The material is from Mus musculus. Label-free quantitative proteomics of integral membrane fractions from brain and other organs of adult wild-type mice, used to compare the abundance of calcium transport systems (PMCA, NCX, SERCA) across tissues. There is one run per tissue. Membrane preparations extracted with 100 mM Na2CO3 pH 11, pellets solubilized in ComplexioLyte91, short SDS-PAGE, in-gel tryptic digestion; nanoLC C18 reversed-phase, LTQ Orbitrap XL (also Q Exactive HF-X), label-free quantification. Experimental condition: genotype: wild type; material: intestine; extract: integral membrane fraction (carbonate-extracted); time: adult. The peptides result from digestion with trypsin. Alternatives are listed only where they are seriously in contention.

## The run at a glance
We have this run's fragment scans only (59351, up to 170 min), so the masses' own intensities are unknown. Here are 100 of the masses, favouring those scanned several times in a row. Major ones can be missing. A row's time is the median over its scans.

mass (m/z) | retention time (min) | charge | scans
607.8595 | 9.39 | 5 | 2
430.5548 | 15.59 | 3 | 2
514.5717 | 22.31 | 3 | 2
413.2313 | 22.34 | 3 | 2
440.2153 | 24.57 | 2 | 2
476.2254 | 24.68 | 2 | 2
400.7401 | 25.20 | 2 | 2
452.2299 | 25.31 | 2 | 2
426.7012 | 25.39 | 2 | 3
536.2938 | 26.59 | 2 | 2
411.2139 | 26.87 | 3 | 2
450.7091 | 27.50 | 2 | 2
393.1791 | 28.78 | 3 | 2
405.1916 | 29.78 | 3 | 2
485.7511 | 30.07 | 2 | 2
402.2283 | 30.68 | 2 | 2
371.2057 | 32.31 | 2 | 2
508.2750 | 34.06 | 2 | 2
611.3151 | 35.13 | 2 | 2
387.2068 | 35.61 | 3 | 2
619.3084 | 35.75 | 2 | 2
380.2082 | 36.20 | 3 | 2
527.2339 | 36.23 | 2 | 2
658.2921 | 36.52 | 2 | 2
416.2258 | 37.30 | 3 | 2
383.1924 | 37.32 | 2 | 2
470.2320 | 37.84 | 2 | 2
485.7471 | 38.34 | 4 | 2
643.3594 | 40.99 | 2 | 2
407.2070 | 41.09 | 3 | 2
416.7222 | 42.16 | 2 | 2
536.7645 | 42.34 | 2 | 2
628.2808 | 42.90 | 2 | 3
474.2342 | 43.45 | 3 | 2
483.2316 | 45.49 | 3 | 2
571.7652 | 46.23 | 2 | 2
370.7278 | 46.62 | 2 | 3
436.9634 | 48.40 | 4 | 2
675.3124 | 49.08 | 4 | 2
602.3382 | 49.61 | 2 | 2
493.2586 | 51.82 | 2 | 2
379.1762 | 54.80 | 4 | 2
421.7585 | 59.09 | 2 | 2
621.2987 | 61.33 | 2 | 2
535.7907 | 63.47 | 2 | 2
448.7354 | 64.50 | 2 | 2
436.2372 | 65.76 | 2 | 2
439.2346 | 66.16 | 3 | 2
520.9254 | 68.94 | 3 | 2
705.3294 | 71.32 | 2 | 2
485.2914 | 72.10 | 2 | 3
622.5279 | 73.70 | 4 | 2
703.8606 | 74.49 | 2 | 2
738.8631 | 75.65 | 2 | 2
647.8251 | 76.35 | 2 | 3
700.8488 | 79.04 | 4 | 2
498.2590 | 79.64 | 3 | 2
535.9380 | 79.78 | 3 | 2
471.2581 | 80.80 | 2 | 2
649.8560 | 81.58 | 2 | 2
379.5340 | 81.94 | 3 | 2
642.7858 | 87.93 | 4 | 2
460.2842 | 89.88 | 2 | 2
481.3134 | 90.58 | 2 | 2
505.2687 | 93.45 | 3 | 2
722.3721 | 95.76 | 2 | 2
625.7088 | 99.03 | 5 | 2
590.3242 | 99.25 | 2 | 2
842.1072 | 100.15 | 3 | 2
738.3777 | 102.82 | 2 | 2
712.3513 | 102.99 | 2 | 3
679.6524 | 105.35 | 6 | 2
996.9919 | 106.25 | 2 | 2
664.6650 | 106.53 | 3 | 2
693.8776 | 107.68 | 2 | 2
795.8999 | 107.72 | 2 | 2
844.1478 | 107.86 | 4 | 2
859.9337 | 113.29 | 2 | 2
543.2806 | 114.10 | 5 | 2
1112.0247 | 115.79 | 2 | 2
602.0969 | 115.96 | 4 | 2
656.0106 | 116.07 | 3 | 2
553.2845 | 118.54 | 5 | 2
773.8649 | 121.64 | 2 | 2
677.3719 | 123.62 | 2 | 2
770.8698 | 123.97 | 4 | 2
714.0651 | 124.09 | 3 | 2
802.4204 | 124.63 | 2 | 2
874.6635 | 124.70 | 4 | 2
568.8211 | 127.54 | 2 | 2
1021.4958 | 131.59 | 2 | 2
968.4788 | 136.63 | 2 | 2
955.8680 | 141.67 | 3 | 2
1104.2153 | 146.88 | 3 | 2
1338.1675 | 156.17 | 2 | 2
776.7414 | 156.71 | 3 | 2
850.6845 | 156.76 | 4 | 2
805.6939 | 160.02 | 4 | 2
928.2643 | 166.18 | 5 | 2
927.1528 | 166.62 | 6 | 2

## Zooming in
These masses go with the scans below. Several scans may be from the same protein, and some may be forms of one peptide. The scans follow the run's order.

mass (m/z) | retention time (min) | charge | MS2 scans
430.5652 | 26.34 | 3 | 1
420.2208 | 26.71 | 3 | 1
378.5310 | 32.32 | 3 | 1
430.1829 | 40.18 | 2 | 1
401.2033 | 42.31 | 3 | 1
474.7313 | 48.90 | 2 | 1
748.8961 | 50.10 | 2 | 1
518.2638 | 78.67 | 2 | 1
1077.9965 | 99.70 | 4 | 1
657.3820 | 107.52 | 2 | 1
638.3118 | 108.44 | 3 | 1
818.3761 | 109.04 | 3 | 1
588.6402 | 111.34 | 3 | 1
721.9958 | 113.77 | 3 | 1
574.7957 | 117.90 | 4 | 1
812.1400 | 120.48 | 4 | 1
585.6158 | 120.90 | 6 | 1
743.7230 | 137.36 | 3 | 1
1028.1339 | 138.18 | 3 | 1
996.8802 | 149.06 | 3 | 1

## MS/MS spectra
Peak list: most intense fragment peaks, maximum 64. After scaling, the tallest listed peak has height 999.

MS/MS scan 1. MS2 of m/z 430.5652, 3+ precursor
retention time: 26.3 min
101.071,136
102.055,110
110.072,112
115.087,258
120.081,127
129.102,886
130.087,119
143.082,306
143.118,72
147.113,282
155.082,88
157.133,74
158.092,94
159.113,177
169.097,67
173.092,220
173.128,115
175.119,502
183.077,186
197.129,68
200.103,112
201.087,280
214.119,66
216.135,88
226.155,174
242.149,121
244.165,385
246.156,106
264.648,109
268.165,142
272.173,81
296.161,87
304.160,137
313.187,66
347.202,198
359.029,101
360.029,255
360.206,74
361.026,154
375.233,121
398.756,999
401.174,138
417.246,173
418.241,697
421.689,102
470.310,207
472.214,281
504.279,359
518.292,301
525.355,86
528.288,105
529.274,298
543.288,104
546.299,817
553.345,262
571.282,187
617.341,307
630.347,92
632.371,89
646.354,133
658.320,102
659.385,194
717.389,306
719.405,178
Fragment matches: [(175.119, "y1"), (375.233, "y3"), (504.279, "y4"), (632.371, "y5"), (719.405, "y6"), (360.206, "y6++"), (401.174, "b3"), (472.214, "b4"), (571.282, "b5"), (658.320, "b6"), (158.092, "y1-NH3"), (543.288, "a5"), (102.055, "imm(E)")]
Putative peptide: REDAVSKEVTR, probability 0.99
Source protein: Translocon-associated protein subunit gamma (Ssr3, Q9DCF9)

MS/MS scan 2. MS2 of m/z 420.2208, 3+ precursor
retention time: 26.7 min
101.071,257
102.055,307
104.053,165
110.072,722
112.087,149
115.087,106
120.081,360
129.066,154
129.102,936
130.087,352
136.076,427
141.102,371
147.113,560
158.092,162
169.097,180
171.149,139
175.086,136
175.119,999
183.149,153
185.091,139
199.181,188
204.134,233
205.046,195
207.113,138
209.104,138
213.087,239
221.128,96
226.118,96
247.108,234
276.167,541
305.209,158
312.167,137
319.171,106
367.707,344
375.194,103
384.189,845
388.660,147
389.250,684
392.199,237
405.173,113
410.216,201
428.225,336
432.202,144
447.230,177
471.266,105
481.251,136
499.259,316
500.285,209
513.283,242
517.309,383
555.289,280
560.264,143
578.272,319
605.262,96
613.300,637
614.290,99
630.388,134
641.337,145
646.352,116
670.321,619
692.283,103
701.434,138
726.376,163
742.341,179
Fragment matches: [(175.119, "y1"), (276.167, "y2"), (389.250, "y3"), (517.309, "y4"), (646.352, "y5"), (428.225, "b4"), (499.259, "b5"), (613.300, "b6"), (742.341, "b7"), (158.092, "y1-NH3"), (500.285, "y4-NH3"), (410.216, "b4-H2O"), (481.251, "b5-H2O"), (102.055, "a1"), (471.266, "a5"), (101.071, "imm(Q)"), (112.087, "imm(R-NH3)")]
Putative peptide: ERAAANEQLTR, probability 0.99
Source protein: MICOS complex subunit Mic19 (Chchd3, Q9CRB9)

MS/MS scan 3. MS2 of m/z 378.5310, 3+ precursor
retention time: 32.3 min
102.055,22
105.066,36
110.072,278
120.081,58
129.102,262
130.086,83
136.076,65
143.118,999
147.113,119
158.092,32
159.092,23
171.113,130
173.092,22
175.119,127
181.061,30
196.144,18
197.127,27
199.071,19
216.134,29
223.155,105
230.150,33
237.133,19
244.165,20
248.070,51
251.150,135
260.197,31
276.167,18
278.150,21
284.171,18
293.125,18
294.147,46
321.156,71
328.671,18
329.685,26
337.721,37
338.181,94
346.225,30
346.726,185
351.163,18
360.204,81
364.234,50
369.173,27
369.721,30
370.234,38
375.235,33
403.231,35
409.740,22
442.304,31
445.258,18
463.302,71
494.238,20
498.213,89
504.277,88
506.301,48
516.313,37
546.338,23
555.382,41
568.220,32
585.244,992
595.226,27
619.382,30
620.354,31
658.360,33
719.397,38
Compared with scan 1, this peptide measures about 156.10 Da lighter. Shared peaks include scan 1's y1, y3, y4, y6 and y6++.
Fragment matches: [(175.119, "y1"), (276.167, "y2"), (375.235, "y3"), (504.277, "y4"), (719.397, "y6"), (360.204, "y6++"), (409.740, "y7++"), (445.258, "y8++"), (158.092, "y1-NH3"), (102.055, "a1")]
Putative peptide: EDAVSKEVTR, probability 0.90
Source protein: Translocon-associated protein subunit gamma (Ssr3, Q9DCF9)

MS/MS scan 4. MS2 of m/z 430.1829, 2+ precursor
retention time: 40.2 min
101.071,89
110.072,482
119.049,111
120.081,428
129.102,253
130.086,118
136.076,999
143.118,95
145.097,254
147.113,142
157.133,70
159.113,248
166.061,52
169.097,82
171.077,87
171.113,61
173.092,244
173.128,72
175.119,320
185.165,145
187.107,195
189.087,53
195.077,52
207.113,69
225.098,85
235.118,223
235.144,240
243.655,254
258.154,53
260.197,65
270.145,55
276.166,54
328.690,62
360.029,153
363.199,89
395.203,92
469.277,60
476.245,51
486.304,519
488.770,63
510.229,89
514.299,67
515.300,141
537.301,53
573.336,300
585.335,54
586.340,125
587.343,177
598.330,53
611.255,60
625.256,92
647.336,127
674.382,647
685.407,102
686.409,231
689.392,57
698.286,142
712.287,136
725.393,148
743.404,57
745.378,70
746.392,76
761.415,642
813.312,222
Fragment matches: [(175.119, "y1"), (395.203, "y3"), (510.229, "y4"), (625.256, "y5"), (712.287, "y6"), (207.113, "a2"), (120.081, "imm(F)"), (136.076, "imm(Y)")]
Putative peptide: FSDDGYR, probability 0.99
Source protein: Frizzled-7 (Fzd7, Q61090)
Probable second peptide in the scan: VSTSPLTR, charge 2, m/z 430.75; its peaks: b2 187.107, y2 276.166, y4 486.304, y5 573.336, y6 674.382, y7 761.415

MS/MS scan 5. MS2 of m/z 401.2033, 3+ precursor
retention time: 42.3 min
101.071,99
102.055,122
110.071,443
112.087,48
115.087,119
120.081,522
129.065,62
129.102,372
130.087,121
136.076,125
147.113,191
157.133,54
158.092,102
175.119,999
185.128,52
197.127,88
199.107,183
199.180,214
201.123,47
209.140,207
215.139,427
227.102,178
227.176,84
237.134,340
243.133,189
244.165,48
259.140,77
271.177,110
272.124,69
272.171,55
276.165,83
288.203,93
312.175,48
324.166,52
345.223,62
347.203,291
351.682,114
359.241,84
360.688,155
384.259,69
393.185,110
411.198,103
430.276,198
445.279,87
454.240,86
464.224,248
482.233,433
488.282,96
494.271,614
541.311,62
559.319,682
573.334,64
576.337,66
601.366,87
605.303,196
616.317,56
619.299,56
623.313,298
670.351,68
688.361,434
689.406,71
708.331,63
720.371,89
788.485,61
Fragment matches: [(175.119, "y1"), (276.165, "y2"), (347.203, "y3"), (494.271, "y4"), (623.313, "y5"), (720.371, "y6"), (360.688, "y6++"), (237.134, "b2"), (324.166, "b3"), (411.198, "b4"), (482.233, "b5"), (708.331, "b7"), (158.092, "y1-NH3"), (259.140, "y2-NH3"), (605.303, "y5-H2O"), (351.682, "y6-H2O++"), (393.185, "b4-H2O"), (464.224, "b5-H2O"), (209.140, "a2"), (454.240, "a5"), (199.107, "int(PE-CO)"), (227.102, "int(PE)"), (102.055, "imm(E)"), (110.071, "imm(H)"), (112.087, "imm(R-NH3)"), (120.081, "imm(F)")]
Putative peptide: HVSSAPEFATR, probability 0.99
Source protein: Mitochondrial nicotinamide adenine dinucleotide transporter SLC25A51 (Slc25a51, Q5HZI9)

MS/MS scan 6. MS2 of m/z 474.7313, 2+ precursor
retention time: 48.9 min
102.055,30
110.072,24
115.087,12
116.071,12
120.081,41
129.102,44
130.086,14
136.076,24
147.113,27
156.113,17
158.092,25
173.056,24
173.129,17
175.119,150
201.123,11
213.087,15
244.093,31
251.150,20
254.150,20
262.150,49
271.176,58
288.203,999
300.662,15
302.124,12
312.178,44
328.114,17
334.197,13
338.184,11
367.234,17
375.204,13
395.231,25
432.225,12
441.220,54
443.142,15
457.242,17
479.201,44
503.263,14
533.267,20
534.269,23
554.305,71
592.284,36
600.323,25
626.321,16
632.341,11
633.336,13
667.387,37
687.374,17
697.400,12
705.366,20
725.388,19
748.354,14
Fragment matches: [(175.119, "y1"), (262.150, "y2"), (479.201, "y4"), (592.284, "y5"), (705.366, "y6"), (173.056, "b2"), (244.093, "b3"), (158.092, "y1-NH3"), (687.374, "y6-H2O")]
Putative peptide: DGALLGC[+57.0215]SR, probability 0.99
Source protein: Myogenesis-regulating glycosidase (Myorg, Q69ZQ1)
Probable second peptide in the scan: KRPDEVPDDDEPAGPMK, charge 4, m/z 474.73; its peaks: y1 147.113, y3 375.204, y4 432.225, y5 503.263, b5 626.321, b6 725.388

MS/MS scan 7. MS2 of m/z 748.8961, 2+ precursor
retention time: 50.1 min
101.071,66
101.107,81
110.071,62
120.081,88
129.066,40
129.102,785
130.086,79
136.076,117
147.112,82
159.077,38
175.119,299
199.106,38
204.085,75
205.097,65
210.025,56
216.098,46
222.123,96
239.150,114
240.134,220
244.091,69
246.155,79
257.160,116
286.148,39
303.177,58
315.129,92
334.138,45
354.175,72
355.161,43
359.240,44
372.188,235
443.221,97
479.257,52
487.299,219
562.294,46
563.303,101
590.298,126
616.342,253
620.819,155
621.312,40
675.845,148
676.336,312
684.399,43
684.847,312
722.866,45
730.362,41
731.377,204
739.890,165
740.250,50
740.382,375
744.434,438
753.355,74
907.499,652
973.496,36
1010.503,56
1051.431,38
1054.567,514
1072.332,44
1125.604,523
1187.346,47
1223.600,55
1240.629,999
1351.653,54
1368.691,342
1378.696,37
Fragment matches: [(175.119, "y1"), (246.155, "y2"), (359.240, "y3"), (487.299, "y4"), (616.342, "y5"), (744.434, "y6"), (907.499, "y7"), (1054.567, "y8"), (1125.604, "y9"), (563.303, "y9++"), (1240.629, "y10"), (620.819, "y10++"), (1368.691, "y11"), (684.847, "y11++"), (257.160, "b2"), (372.188, "b3"), (443.221, "b4"), (590.298, "b5"), (753.355, "b6"), (1010.503, "b8"), (1223.600, "y10-NH3"), (1351.653, "y11-NH3"), (675.845, "y11-H2O++"), (676.336, "y11-NH3++"), (239.150, "b2-H2O"), (240.134, "b2-NH3"), (354.175, "b3-H2O"), (355.161, "b3-NH3"), (101.107, "a1"), (562.294, "a5"), (739.890, "parent-H2O++"), (740.382, "parent-NH3++"), (216.098, "int(QD-CO)"), (244.091, "int(QD)"), (315.129, "int(QDA)"), (334.138, "int(DAF)"), (101.071, "imm(Q)"), (120.081, "imm(F)"), (136.076, "imm(Y)")]
Putative peptide: KQDAFYKEQLAR, probability 0.99
Source protein: MICOS complex subunit Mic19 (Chchd3, Q9CRB9)

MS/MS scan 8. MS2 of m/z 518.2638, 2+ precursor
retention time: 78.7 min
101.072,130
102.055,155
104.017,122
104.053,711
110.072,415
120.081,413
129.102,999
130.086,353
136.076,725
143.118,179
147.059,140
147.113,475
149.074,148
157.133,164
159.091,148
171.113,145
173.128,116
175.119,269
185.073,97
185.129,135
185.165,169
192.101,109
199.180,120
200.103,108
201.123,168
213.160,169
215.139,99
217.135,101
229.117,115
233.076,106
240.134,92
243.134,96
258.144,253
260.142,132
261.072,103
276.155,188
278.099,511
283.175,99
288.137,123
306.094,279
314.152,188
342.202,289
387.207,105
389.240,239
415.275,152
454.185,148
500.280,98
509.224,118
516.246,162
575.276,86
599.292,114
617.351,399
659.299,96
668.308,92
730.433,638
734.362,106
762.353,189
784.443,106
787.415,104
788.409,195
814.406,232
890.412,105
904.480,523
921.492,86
Fragment matches: [(147.113, "y1"), (276.155, "y2"), (389.240, "y3"), (617.351, "y5"), (730.433, "y6"), (904.480, "y7"), (306.094, "b2"), (129.102, "y1-H2O"), (130.086, "y1-NH3"), (258.144, "y2-H2O"), (278.099, "a2"), (342.202, "int(LVE)"), (387.207, "int(C[+71.0371]LV)"), (516.246, "int(C[+71.0371]LVE)"), (102.055, "imm(E)"), (104.053, "imm(M)")]
Putative peptide: MC[+71.0371]LVEIEK, probability 0.90
Source protein: NADH-ubiquinone oxidoreductase 75 kDa subunit, mitochondrial (Ndufs1, Q91VD9)

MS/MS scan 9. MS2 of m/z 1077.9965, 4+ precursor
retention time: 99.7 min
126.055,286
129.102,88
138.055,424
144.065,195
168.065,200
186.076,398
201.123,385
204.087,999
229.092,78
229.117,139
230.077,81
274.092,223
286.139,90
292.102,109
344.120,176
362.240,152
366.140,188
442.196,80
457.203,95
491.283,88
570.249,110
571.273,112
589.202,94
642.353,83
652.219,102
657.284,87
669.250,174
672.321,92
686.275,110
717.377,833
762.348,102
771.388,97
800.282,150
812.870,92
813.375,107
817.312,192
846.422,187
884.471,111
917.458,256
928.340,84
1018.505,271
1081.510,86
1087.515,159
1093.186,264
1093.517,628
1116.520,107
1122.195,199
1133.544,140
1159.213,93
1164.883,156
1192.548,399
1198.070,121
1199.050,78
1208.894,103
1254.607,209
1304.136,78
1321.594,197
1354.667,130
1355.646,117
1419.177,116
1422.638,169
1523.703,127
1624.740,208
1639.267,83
Fragment matches: -
Putative peptide: unidentified

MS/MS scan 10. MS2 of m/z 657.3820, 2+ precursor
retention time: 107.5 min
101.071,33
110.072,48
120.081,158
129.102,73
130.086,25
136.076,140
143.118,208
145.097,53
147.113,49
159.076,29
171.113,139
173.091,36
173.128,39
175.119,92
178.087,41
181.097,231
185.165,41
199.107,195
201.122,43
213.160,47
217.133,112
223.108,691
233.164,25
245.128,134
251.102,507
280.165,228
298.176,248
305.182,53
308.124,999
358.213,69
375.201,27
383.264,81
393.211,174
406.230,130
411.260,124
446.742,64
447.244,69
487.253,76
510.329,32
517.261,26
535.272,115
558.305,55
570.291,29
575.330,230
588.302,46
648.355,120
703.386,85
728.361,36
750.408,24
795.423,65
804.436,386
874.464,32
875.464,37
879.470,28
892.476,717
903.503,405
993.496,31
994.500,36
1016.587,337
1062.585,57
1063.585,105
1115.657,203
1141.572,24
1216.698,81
Fragment matches: [(175.119, "y1"), (575.330, "y5"), (703.386, "y6"), (804.436, "y7"), (903.503, "y8"), (1016.587, "y9"), (1115.657, "y10"), (1216.698, "y11"), (199.107, "b2"), (298.176, "b3"), (411.260, "b4"), (510.329, "b5"), (558.305, "y5-NH3"), (181.097, "b2-H2O"), (280.165, "b3-H2O"), (171.113, "a2"), (383.264, "a4"), (101.071, "imm(Q)"), (120.081, "imm(F)")]
Putative peptide: PTVIVTQPGFVR, probability 0.99
Source protein: Placenta-specific gene 8 protein (Plac8, Q9JI48)

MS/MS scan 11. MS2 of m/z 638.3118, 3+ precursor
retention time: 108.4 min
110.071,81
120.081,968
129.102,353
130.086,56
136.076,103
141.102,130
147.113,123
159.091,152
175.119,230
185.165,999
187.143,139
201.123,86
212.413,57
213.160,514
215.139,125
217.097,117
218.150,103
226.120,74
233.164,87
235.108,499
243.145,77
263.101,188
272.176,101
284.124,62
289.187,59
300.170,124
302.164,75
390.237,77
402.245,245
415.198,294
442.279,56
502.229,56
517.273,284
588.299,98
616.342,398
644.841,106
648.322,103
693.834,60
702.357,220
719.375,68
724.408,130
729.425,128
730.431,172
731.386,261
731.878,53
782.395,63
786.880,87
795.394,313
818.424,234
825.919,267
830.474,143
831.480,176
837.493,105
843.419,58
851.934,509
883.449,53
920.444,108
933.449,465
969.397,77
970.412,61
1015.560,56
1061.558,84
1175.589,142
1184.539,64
Fragment matches: [(175.119, "y1"), (731.386, "y6"), (933.449, "y8"), (731.878, "y12++"), (782.395, "y13++"), (825.919, "y14++"), (263.101, "b2"), (415.198, "y7-NH3++"), (235.108, "a2"), (120.081, "imm(F)"), (136.076, "imm(Y)"), (159.091, "imm(W)")]
Putative peptide: DFSTYRPLSDPSVWSR, probability 0.90
Source protein: Myogenesis-regulating glycosidase (Myorg, Q69ZQ1)

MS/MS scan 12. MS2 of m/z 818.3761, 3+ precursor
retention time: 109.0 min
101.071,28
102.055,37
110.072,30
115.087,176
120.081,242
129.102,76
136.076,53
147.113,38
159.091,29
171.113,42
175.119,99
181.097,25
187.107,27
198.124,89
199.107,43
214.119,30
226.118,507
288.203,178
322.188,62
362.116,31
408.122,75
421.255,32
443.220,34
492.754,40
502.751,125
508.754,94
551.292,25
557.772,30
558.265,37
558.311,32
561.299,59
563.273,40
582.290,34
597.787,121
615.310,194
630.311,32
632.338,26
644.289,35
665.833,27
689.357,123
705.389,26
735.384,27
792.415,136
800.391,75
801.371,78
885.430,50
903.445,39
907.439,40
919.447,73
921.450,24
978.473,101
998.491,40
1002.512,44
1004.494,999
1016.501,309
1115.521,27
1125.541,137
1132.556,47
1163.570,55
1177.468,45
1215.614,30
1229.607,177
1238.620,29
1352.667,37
Fragment matches: [(175.119, "y1"), (288.203, "y2"), (561.299, "y5"), (632.338, "y6"), (689.357, "y7"), (919.447, "y9"), (1016.501, "y10"), (508.754, "y10++"), (1163.570, "y11"), (582.290, "y11++"), (644.289, "b6"), (1177.468, "b10"), (615.310, "y6-NH3"), (800.391, "y8-H2O"), (801.371, "y8-NH3"), (998.491, "y10-H2O"), (630.311, "y12-NH3++"), (187.107, "a2"), (102.055, "imm(E)"), (120.081, "imm(F)")]
Putative peptide: VDSDNLC[+57.0215]TE[+14.0157]EIFPTEGAGTDLR, probability 0.20; alternatively VDSDNLC[+57.0215]TEE[+14.0157]IFPTEGAGTDLR, probability 0.20; alternatively something else, probability 0.60
The site of the modification is ambiguous.
Source protein: NADH-ubiquinone oxidoreductase 75 kDa subunit, mitochondrial (Ndufs1, Q91VD9), if the peptide is right

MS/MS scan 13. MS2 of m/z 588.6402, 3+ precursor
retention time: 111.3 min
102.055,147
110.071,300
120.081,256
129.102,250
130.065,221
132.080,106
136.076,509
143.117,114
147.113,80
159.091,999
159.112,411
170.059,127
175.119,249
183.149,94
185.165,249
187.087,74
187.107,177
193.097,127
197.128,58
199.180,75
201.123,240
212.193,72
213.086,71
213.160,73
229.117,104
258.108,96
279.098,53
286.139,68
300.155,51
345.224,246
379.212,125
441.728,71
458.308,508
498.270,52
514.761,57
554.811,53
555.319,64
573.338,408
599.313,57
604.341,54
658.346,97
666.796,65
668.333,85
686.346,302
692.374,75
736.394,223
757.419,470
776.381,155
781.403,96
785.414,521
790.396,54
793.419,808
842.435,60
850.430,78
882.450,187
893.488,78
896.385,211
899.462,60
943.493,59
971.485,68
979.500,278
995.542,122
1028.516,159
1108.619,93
Fragment matches: [(175.119, "y1"), (345.224, "y3"), (458.308, "y4"), (573.338, "y5"), (736.394, "y6"), (793.419, "y7"), (979.500, "y8"), (776.381, "y13++"), (213.160, "b2"), (599.313, "b5"), (686.346, "b6"), (785.414, "b7"), (971.485, "b8"), (1028.516, "b9"), (514.761, "b9++"), (555.319, "y5-H2O"), (668.333, "b6-H2O"), (185.165, "a2"), (658.346, "a6"), (757.419, "a7"), (943.493, "a8"), (159.112, "int(SV-CO)"), (187.107, "int(SV)"), (201.123, "int(DL-CO)"), (229.117, "int(DL)"), (279.098, "int(YD)"), (286.139, "int(DLG)"), (136.076, "imm(Y)"), (159.091, "imm(W)")]
Putative peptide: LVDRDSVWGYDLGLR, probability 0.99
Source protein: Myogenesis-regulating glycosidase (Myorg, Q69ZQ1)

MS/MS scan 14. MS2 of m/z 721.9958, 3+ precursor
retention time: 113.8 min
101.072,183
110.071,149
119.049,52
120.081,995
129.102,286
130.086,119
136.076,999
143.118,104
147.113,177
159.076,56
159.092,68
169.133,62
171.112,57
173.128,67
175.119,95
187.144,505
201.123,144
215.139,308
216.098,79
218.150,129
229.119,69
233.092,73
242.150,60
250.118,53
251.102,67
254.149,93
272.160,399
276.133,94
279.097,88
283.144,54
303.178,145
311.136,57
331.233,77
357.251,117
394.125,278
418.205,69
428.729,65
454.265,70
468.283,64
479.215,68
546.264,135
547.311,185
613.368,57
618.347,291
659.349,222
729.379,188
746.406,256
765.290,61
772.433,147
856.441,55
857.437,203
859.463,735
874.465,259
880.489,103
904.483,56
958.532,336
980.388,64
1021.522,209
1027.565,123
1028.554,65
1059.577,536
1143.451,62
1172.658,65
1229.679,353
Fragment matches: [(147.113, "y1"), (218.150, "y2"), (331.233, "y3"), (547.311, "y5"), (618.347, "y6"), (746.406, "y7"), (874.465, "y8"), (1021.522, "y9"), (279.097, "b2"), (394.125, "b3"), (765.290, "b6"), (980.388, "b8"), (1143.451, "b9"), (129.102, "y1-H2O"), (130.086, "y1-NH3"), (201.123, "y2-NH3"), (729.379, "y7-NH3"), (856.441, "y8-H2O"), (857.437, "y8-NH3"), (428.729, "y8-H2O++"), (251.102, "a2"), (159.076, "int(AS)"), (216.098, "int(TN)"), (229.119, "int(DI)"), (276.133, "int(FQ)"), (101.072, "imm(Q)"), (120.081, "imm(F)"), (136.076, "imm(Y)")]
Putative peptide: YDDIEETNYFQQASELAK, probability 0.99
Source protein: NADH-ubiquinone oxidoreductase 75 kDa subunit, mitochondrial (Ndufs1, Q91VD9)
Probable second peptide in the scan: TLGLTVSLIQDAGR, charge 2, m/z 722.41; its peaks: y1 175.119, b2 215.139, b3 272.160, y3 303.178, y4 418.205, y5 546.264, y6 659.349, y7 772.433, y8 859.463, y9 958.532, y10 1059.577, y11 1172.658, y12 1229.679

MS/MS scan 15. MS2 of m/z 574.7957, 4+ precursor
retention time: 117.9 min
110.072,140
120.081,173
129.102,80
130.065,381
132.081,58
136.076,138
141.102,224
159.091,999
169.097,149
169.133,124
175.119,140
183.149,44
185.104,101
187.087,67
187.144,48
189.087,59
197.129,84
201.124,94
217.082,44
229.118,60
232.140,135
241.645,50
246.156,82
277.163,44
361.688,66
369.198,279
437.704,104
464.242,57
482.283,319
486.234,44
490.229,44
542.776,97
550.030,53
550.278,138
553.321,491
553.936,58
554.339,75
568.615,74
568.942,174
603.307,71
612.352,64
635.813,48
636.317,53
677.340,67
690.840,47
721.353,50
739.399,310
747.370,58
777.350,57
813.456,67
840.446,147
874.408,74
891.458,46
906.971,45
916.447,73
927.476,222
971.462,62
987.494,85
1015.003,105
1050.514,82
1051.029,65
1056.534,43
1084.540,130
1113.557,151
Fragment matches: [(175.119, "y1"), (232.140, "y2"), (369.198, "y3"), (185.104, "y3++"), (482.283, "y4"), (241.645, "y4++"), (553.321, "y5"), (277.163, "y5++"), (739.399, "y6"), (840.446, "y7"), (927.476, "y8"), (464.242, "y8++"), (1113.557, "y9"), (906.971, "y15++"), (1015.003, "y17++"), (1050.514, "y18++"), (550.030, "y19++++"), (197.129, "b2"), (361.688, "y6-NH3++"), (169.133, "a2"), (141.102, "int(PA-CO)"), (169.097, "int(PA)"), (189.087, "int(ST)"), (217.082, "int(SE)"), (110.072, "imm(H)"), (120.081, "imm(F)"), (159.091, "imm(W)")]
Putative peptide: VPASEAFRDPIWSTWALHGR, probability 0.99
Source protein: Myogenesis-regulating glycosidase (Myorg, Q69ZQ1)

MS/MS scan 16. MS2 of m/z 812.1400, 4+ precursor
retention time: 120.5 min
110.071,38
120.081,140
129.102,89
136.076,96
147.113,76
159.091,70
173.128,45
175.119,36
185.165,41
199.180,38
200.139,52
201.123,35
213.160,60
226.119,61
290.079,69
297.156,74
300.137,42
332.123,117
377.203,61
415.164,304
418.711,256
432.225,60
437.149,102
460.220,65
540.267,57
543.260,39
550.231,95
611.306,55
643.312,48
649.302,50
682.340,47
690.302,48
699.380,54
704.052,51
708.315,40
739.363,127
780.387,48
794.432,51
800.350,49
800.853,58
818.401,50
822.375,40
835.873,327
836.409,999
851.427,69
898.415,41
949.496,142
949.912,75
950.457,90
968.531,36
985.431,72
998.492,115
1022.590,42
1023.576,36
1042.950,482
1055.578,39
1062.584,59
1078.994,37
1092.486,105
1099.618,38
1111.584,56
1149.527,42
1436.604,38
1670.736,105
Fragment matches: -
Putative peptide: unknown

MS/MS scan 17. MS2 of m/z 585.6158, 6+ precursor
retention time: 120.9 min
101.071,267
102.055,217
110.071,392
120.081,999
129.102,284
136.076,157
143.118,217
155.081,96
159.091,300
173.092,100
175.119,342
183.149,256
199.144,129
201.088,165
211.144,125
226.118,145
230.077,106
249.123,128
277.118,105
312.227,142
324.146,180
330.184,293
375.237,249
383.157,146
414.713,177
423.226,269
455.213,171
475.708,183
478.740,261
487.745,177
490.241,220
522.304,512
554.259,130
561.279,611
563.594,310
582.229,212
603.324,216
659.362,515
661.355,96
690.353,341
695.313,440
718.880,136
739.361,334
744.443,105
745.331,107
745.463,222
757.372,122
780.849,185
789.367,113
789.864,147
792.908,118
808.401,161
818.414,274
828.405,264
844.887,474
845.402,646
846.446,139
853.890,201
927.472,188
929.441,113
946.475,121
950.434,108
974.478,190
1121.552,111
Fragment matches: [(175.119, "y1"), (375.237, "y3"), (522.304, "y4"), (659.362, "y5"), (330.184, "y5++"), (423.226, "y6++"), (974.478, "y7"), (487.745, "y7++"), (1121.552, "y8"), (561.279, "y8++"), (201.088, "b2"), (757.372, "b7"), (789.864, "b14++"), (853.890, "b15++"), (828.405, "y6-NH3"), (414.713, "y6-NH3++"), (478.740, "y7-H2O++"), (383.157, "b4-H2O"), (739.361, "b7-H2O"), (745.331, "b13-H2O++"), (780.849, "b14-H2O++"), (844.887, "b15-H2O++"), (950.434, "b17-NH3++"), (102.055, "a1"), (173.092, "a2"), (183.149, "int(PL-CO)"), (211.144, "int(PL)"), (226.118, "int(QP)"), (230.077, "int(DN)"), (249.123, "int(FT)"), (277.118, "int(FE)"), (455.213, "int(PLED)"), (101.071, "imm(Q)"), (110.071, "imm(H)"), (120.081, "imm(F)"), (136.076, "imm(Y)"), (159.091, "imm(W)")]
Putative peptide: EAAELKDPTDHYHAQPLEDNLFEWHFTVR, probability 0.90
Source protein: Ubiquitin-conjugating enzyme E2 J1 (Ube2j1, Q9JJZ4)
Probable second peptide in the scan: HWEEILQQSLWER, charge 3, m/z 585.29; its peaks: b2 324.146, y3 490.241, b4 582.229, y4 603.324, y5 690.353, b5 695.313, b6 808.401, y6 818.414, y7 946.475

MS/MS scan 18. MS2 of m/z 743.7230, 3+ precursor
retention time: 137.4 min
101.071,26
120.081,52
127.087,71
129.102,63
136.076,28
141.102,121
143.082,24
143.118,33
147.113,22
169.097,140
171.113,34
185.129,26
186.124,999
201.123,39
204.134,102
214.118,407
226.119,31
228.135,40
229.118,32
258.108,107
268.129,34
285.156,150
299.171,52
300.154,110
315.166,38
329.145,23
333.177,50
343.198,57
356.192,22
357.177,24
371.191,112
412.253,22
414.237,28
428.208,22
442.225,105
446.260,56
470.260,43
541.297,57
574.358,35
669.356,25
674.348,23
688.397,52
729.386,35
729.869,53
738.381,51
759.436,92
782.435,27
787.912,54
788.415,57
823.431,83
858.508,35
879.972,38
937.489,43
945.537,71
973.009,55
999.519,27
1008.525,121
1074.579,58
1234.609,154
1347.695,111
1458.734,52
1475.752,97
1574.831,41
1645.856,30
Fragment matches: [(147.113, "y1"), (204.134, "y2"), (333.177, "y3"), (446.260, "y4"), (574.358, "y5"), (688.397, "y6"), (759.436, "y7"), (858.508, "y8"), (945.537, "y9"), (1074.579, "y10"), (1234.609, "y11"), (1347.695, "y12"), (674.348, "y12++"), (1475.752, "y13"), (738.381, "y13++"), (1574.831, "y14"), (787.912, "y14++"), (1645.856, "y15"), (823.431, "y15++"), (879.972, "y16++"), (937.489, "y17++"), (973.009, "y18++"), (1008.525, "y19++"), (214.118, "b2"), (285.156, "b3"), (356.192, "b4"), (129.102, "y1-H2O"), (315.166, "y3-H2O"), (1458.734, "y13-NH3"), (729.869, "y13-NH3++"), (999.519, "y19-H2O++"), (268.129, "b3-NH3"), (186.124, "a2"), (143.082, "int(AA)"), (143.118, "int(VA-CO)"), (171.113, "int(VA)"), (185.129, "int(IA)"), (201.123, "int(DI-CO)"), (228.135, "int(VQ)"), (229.118, "int(DI)"), (258.108, "int(AAD)"), (299.171, "int(AVQ)"), (300.154, "int(ADI)"), (357.177, "int(VAAD)"), (371.191, "int(AADI)"), (412.253, "int(IAVQ)"), (101.071, "imm(Q)"), (788.415, "y14++ iso1")]
Putative peptide: NVAADIAVQLC[+57.0215]ESVANKLEGK, probability 0.99
Source protein: Signal recognition particle receptor subunit alpha (Srpra, Q9DBG7)

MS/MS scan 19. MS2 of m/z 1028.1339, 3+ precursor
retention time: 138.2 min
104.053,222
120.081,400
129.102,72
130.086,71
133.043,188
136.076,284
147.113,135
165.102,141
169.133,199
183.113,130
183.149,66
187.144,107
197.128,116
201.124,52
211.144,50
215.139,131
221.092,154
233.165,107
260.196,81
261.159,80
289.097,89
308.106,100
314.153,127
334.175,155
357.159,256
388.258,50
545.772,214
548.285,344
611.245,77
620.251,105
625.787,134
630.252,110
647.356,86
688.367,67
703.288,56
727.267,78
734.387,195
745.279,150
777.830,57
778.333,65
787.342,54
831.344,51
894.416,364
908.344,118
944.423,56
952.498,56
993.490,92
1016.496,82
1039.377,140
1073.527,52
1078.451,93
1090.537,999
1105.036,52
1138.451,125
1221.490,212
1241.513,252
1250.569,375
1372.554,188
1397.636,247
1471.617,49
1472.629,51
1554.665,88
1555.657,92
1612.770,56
Fragment matches: [(147.113, "y1"), (260.196, "y2"), (388.258, "y3"), (548.285, "y4"), (647.356, "y5"), (734.387, "y6"), (894.416, "y7"), (993.490, "y8"), (1090.537, "y9"), (545.772, "y9++"), (1250.569, "y10"), (625.787, "y10++"), (1397.636, "y11"), (221.092, "b2"), (334.175, "b3"), (688.367, "b7"), (1078.451, "b10"), (1241.513, "b11"), (1372.554, "b12"), (1471.617, "b13"), (129.102, "y1-H2O"), (130.086, "y1-NH3"), (1554.665, "b14-H2O"), (169.133, "int(PV-CO)"), (183.113, "int(SI-H2O)"), (183.149, "int(IP-CO)"), (187.144, "int(TL-CO)"), (197.128, "int(PV)"), (201.124, "int(SI)"), (211.144, "int(IP)"), (215.139, "int(TL)"), (233.165, "int(LF-CO)"), (261.159, "int(LF)"), (289.097, "int(C[+57.0215]Q)"), (308.106, "int(FC[+57.0215])"), (357.159, "int(C[+57.0215]PV)"), (630.252, "int(PGSIC[+57.0215]D)"), (703.288, "int(PVC[+57.0215]SVC[+57.0215])"), (104.053, "imm(M)"), (120.081, "imm(F)"), (133.043, "imm(C(cam))"), (136.076, "imm(Y)"), (1472.629, "b13 iso1"), (1555.657, "b14-H2O iso1")]
Putative peptide: YGIPGSIC[+57.0215]DDYMVTLFC[+57.0215]PVC[+57.0215]SVC[+57.0215]QLK, probability 0.99
Source protein: Placenta-specific gene 8 protein (Plac8, Q9JI48)

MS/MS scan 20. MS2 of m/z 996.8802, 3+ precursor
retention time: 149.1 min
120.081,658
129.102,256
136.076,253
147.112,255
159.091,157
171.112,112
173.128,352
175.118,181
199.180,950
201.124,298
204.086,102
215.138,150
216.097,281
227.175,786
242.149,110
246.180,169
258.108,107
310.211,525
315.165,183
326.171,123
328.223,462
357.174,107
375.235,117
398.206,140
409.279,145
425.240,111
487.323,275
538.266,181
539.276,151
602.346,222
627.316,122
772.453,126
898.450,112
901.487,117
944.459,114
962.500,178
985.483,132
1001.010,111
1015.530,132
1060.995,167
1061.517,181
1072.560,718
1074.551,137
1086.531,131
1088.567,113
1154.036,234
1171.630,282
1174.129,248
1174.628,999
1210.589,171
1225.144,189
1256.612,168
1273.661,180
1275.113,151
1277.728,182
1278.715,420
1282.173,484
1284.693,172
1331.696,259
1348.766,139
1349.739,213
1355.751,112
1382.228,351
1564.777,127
Fragment matches: [(147.112, "y1"), (246.180, "y2"), (487.323, "y4"), (602.346, "y5"), (772.453, "y7"), (901.487, "y8"), (1015.530, "y9"), (1072.560, "y10"), (1171.630, "y11"), (1284.693, "y12"), (1355.751, "y13"), (1174.129, "y22++"), (227.175, "b2"), (328.223, "b3"), (129.102, "y1-H2O"), (310.211, "b3-H2O"), (409.279, "b4-H2O"), (199.180, "a2"), (171.112, "int(AV)"), (173.128, "int(TV-CO)"), (201.124, "int(TV)"), (215.138, "int(IT)"), (216.097, "int(NT)"), (242.149, "int(QL)"), (315.165, "int(TVN)"), (326.171, "int(PDL)"), (357.174, "int(DQL)"), (425.240, "int(PDLV)"), (120.081, "imm(F)")]
Putative peptide: LITVNTPDLVLFVGEALVGNEAVDQLVK and a sodium ion in place of a proton (+21.982 Da), position not fixed by the fragments, probability 0.90
Source protein: Signal recognition particle receptor subunit alpha (Srpra, Q9DBG7)

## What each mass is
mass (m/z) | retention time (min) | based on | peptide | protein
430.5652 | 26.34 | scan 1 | REDAVSKEVTR | Ssr3
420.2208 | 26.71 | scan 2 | ERAAANEQLTR | Chchd3
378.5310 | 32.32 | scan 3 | EDAVSKEVTR | Ssr3
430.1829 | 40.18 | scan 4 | FSDDGYR | Fzd7
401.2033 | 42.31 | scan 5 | HVSSAPEFATR | Slc25a51
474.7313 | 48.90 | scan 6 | DGALLGC[+57.0215]SR | Myorg
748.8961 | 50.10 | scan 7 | KQDAFYKEQLAR | Chchd3
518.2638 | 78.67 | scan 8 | MC[+71.0371]LVEIEK | Ndufs1
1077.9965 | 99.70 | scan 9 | not assigned | -
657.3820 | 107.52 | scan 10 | PTVIVTQPGFVR | Plac8
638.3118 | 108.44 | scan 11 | DFSTYRPLSDPSVWSR | Myorg
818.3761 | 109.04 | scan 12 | VDSDNLC[+57.0215]TE[+14.0157]EIFPTEGAGTDLR (only a guess) | Ndufs1, if the peptide is right
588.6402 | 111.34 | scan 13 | LVDRDSVWGYDLGLR | Myorg
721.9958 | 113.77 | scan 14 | YDDIEETNYFQQASELAK | Ndufs1
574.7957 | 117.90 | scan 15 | VPASEAFRDPIWSTWALHGR | Myorg
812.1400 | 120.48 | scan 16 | not assigned | -
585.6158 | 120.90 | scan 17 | EAAELKDPTDHYHAQPLEDNLFEWHFTVR | Ube2j1
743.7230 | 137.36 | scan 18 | NVAADIAVQLC[+57.0215]ESVANKLEGK | Srpra
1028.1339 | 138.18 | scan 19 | YGIPGSIC[+57.0215]DDYMVTLFC[+57.0215]PVC[+57.0215]SVC[+57.0215]QLK | Plac8
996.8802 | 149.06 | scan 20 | LITVNTPDLVLFVGEALVGNEAVDQLVK + a sodium ion in place of a proton (+21.982 Da) (site open) | Srpra

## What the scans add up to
- Scans 1 and 3: 2 peptides of Translocon-associated protein subunit gamma (Ssr3, Q9DCF9). These scans cover residues 92-102 of its 185 residues.
- Scans 2 and 7: 2 peptides of MICOS complex subunit Mic19 (Chchd3, Q9CRB9). These scans cover residues 94-104 and 136-147 of its 227 residues.
- Scans 6, 11, 13 and 15: 4 peptides of Myogenesis-regulating glycosidase (Myorg, Q69ZQ1). These scans cover residues 127-135, 306-325, 472-487 and 517-531 of its 716 residues.
- Scans 8 and 14: 2 peptides of NADH-ubiquinone oxidoreductase 75 kDa subunit, mitochondrial (Ndufs1, Q91VD9). These scans cover residues 77-84 and 656-673 of its 727 residues. Scan 12 may belong here too.
- Scans 10 and 19: 2 peptides of Placenta-specific gene 8 protein (Plac8, Q9JI48). These scans cover residues 5-16 and 75-100 of its 112 residues.
- Scans 18 and 20: 2 peptides of Signal recognition particle receptor subunit alpha (Srpra, Q9DBG7). These scans cover residues 351-371 and 536-563 of its 636 residues.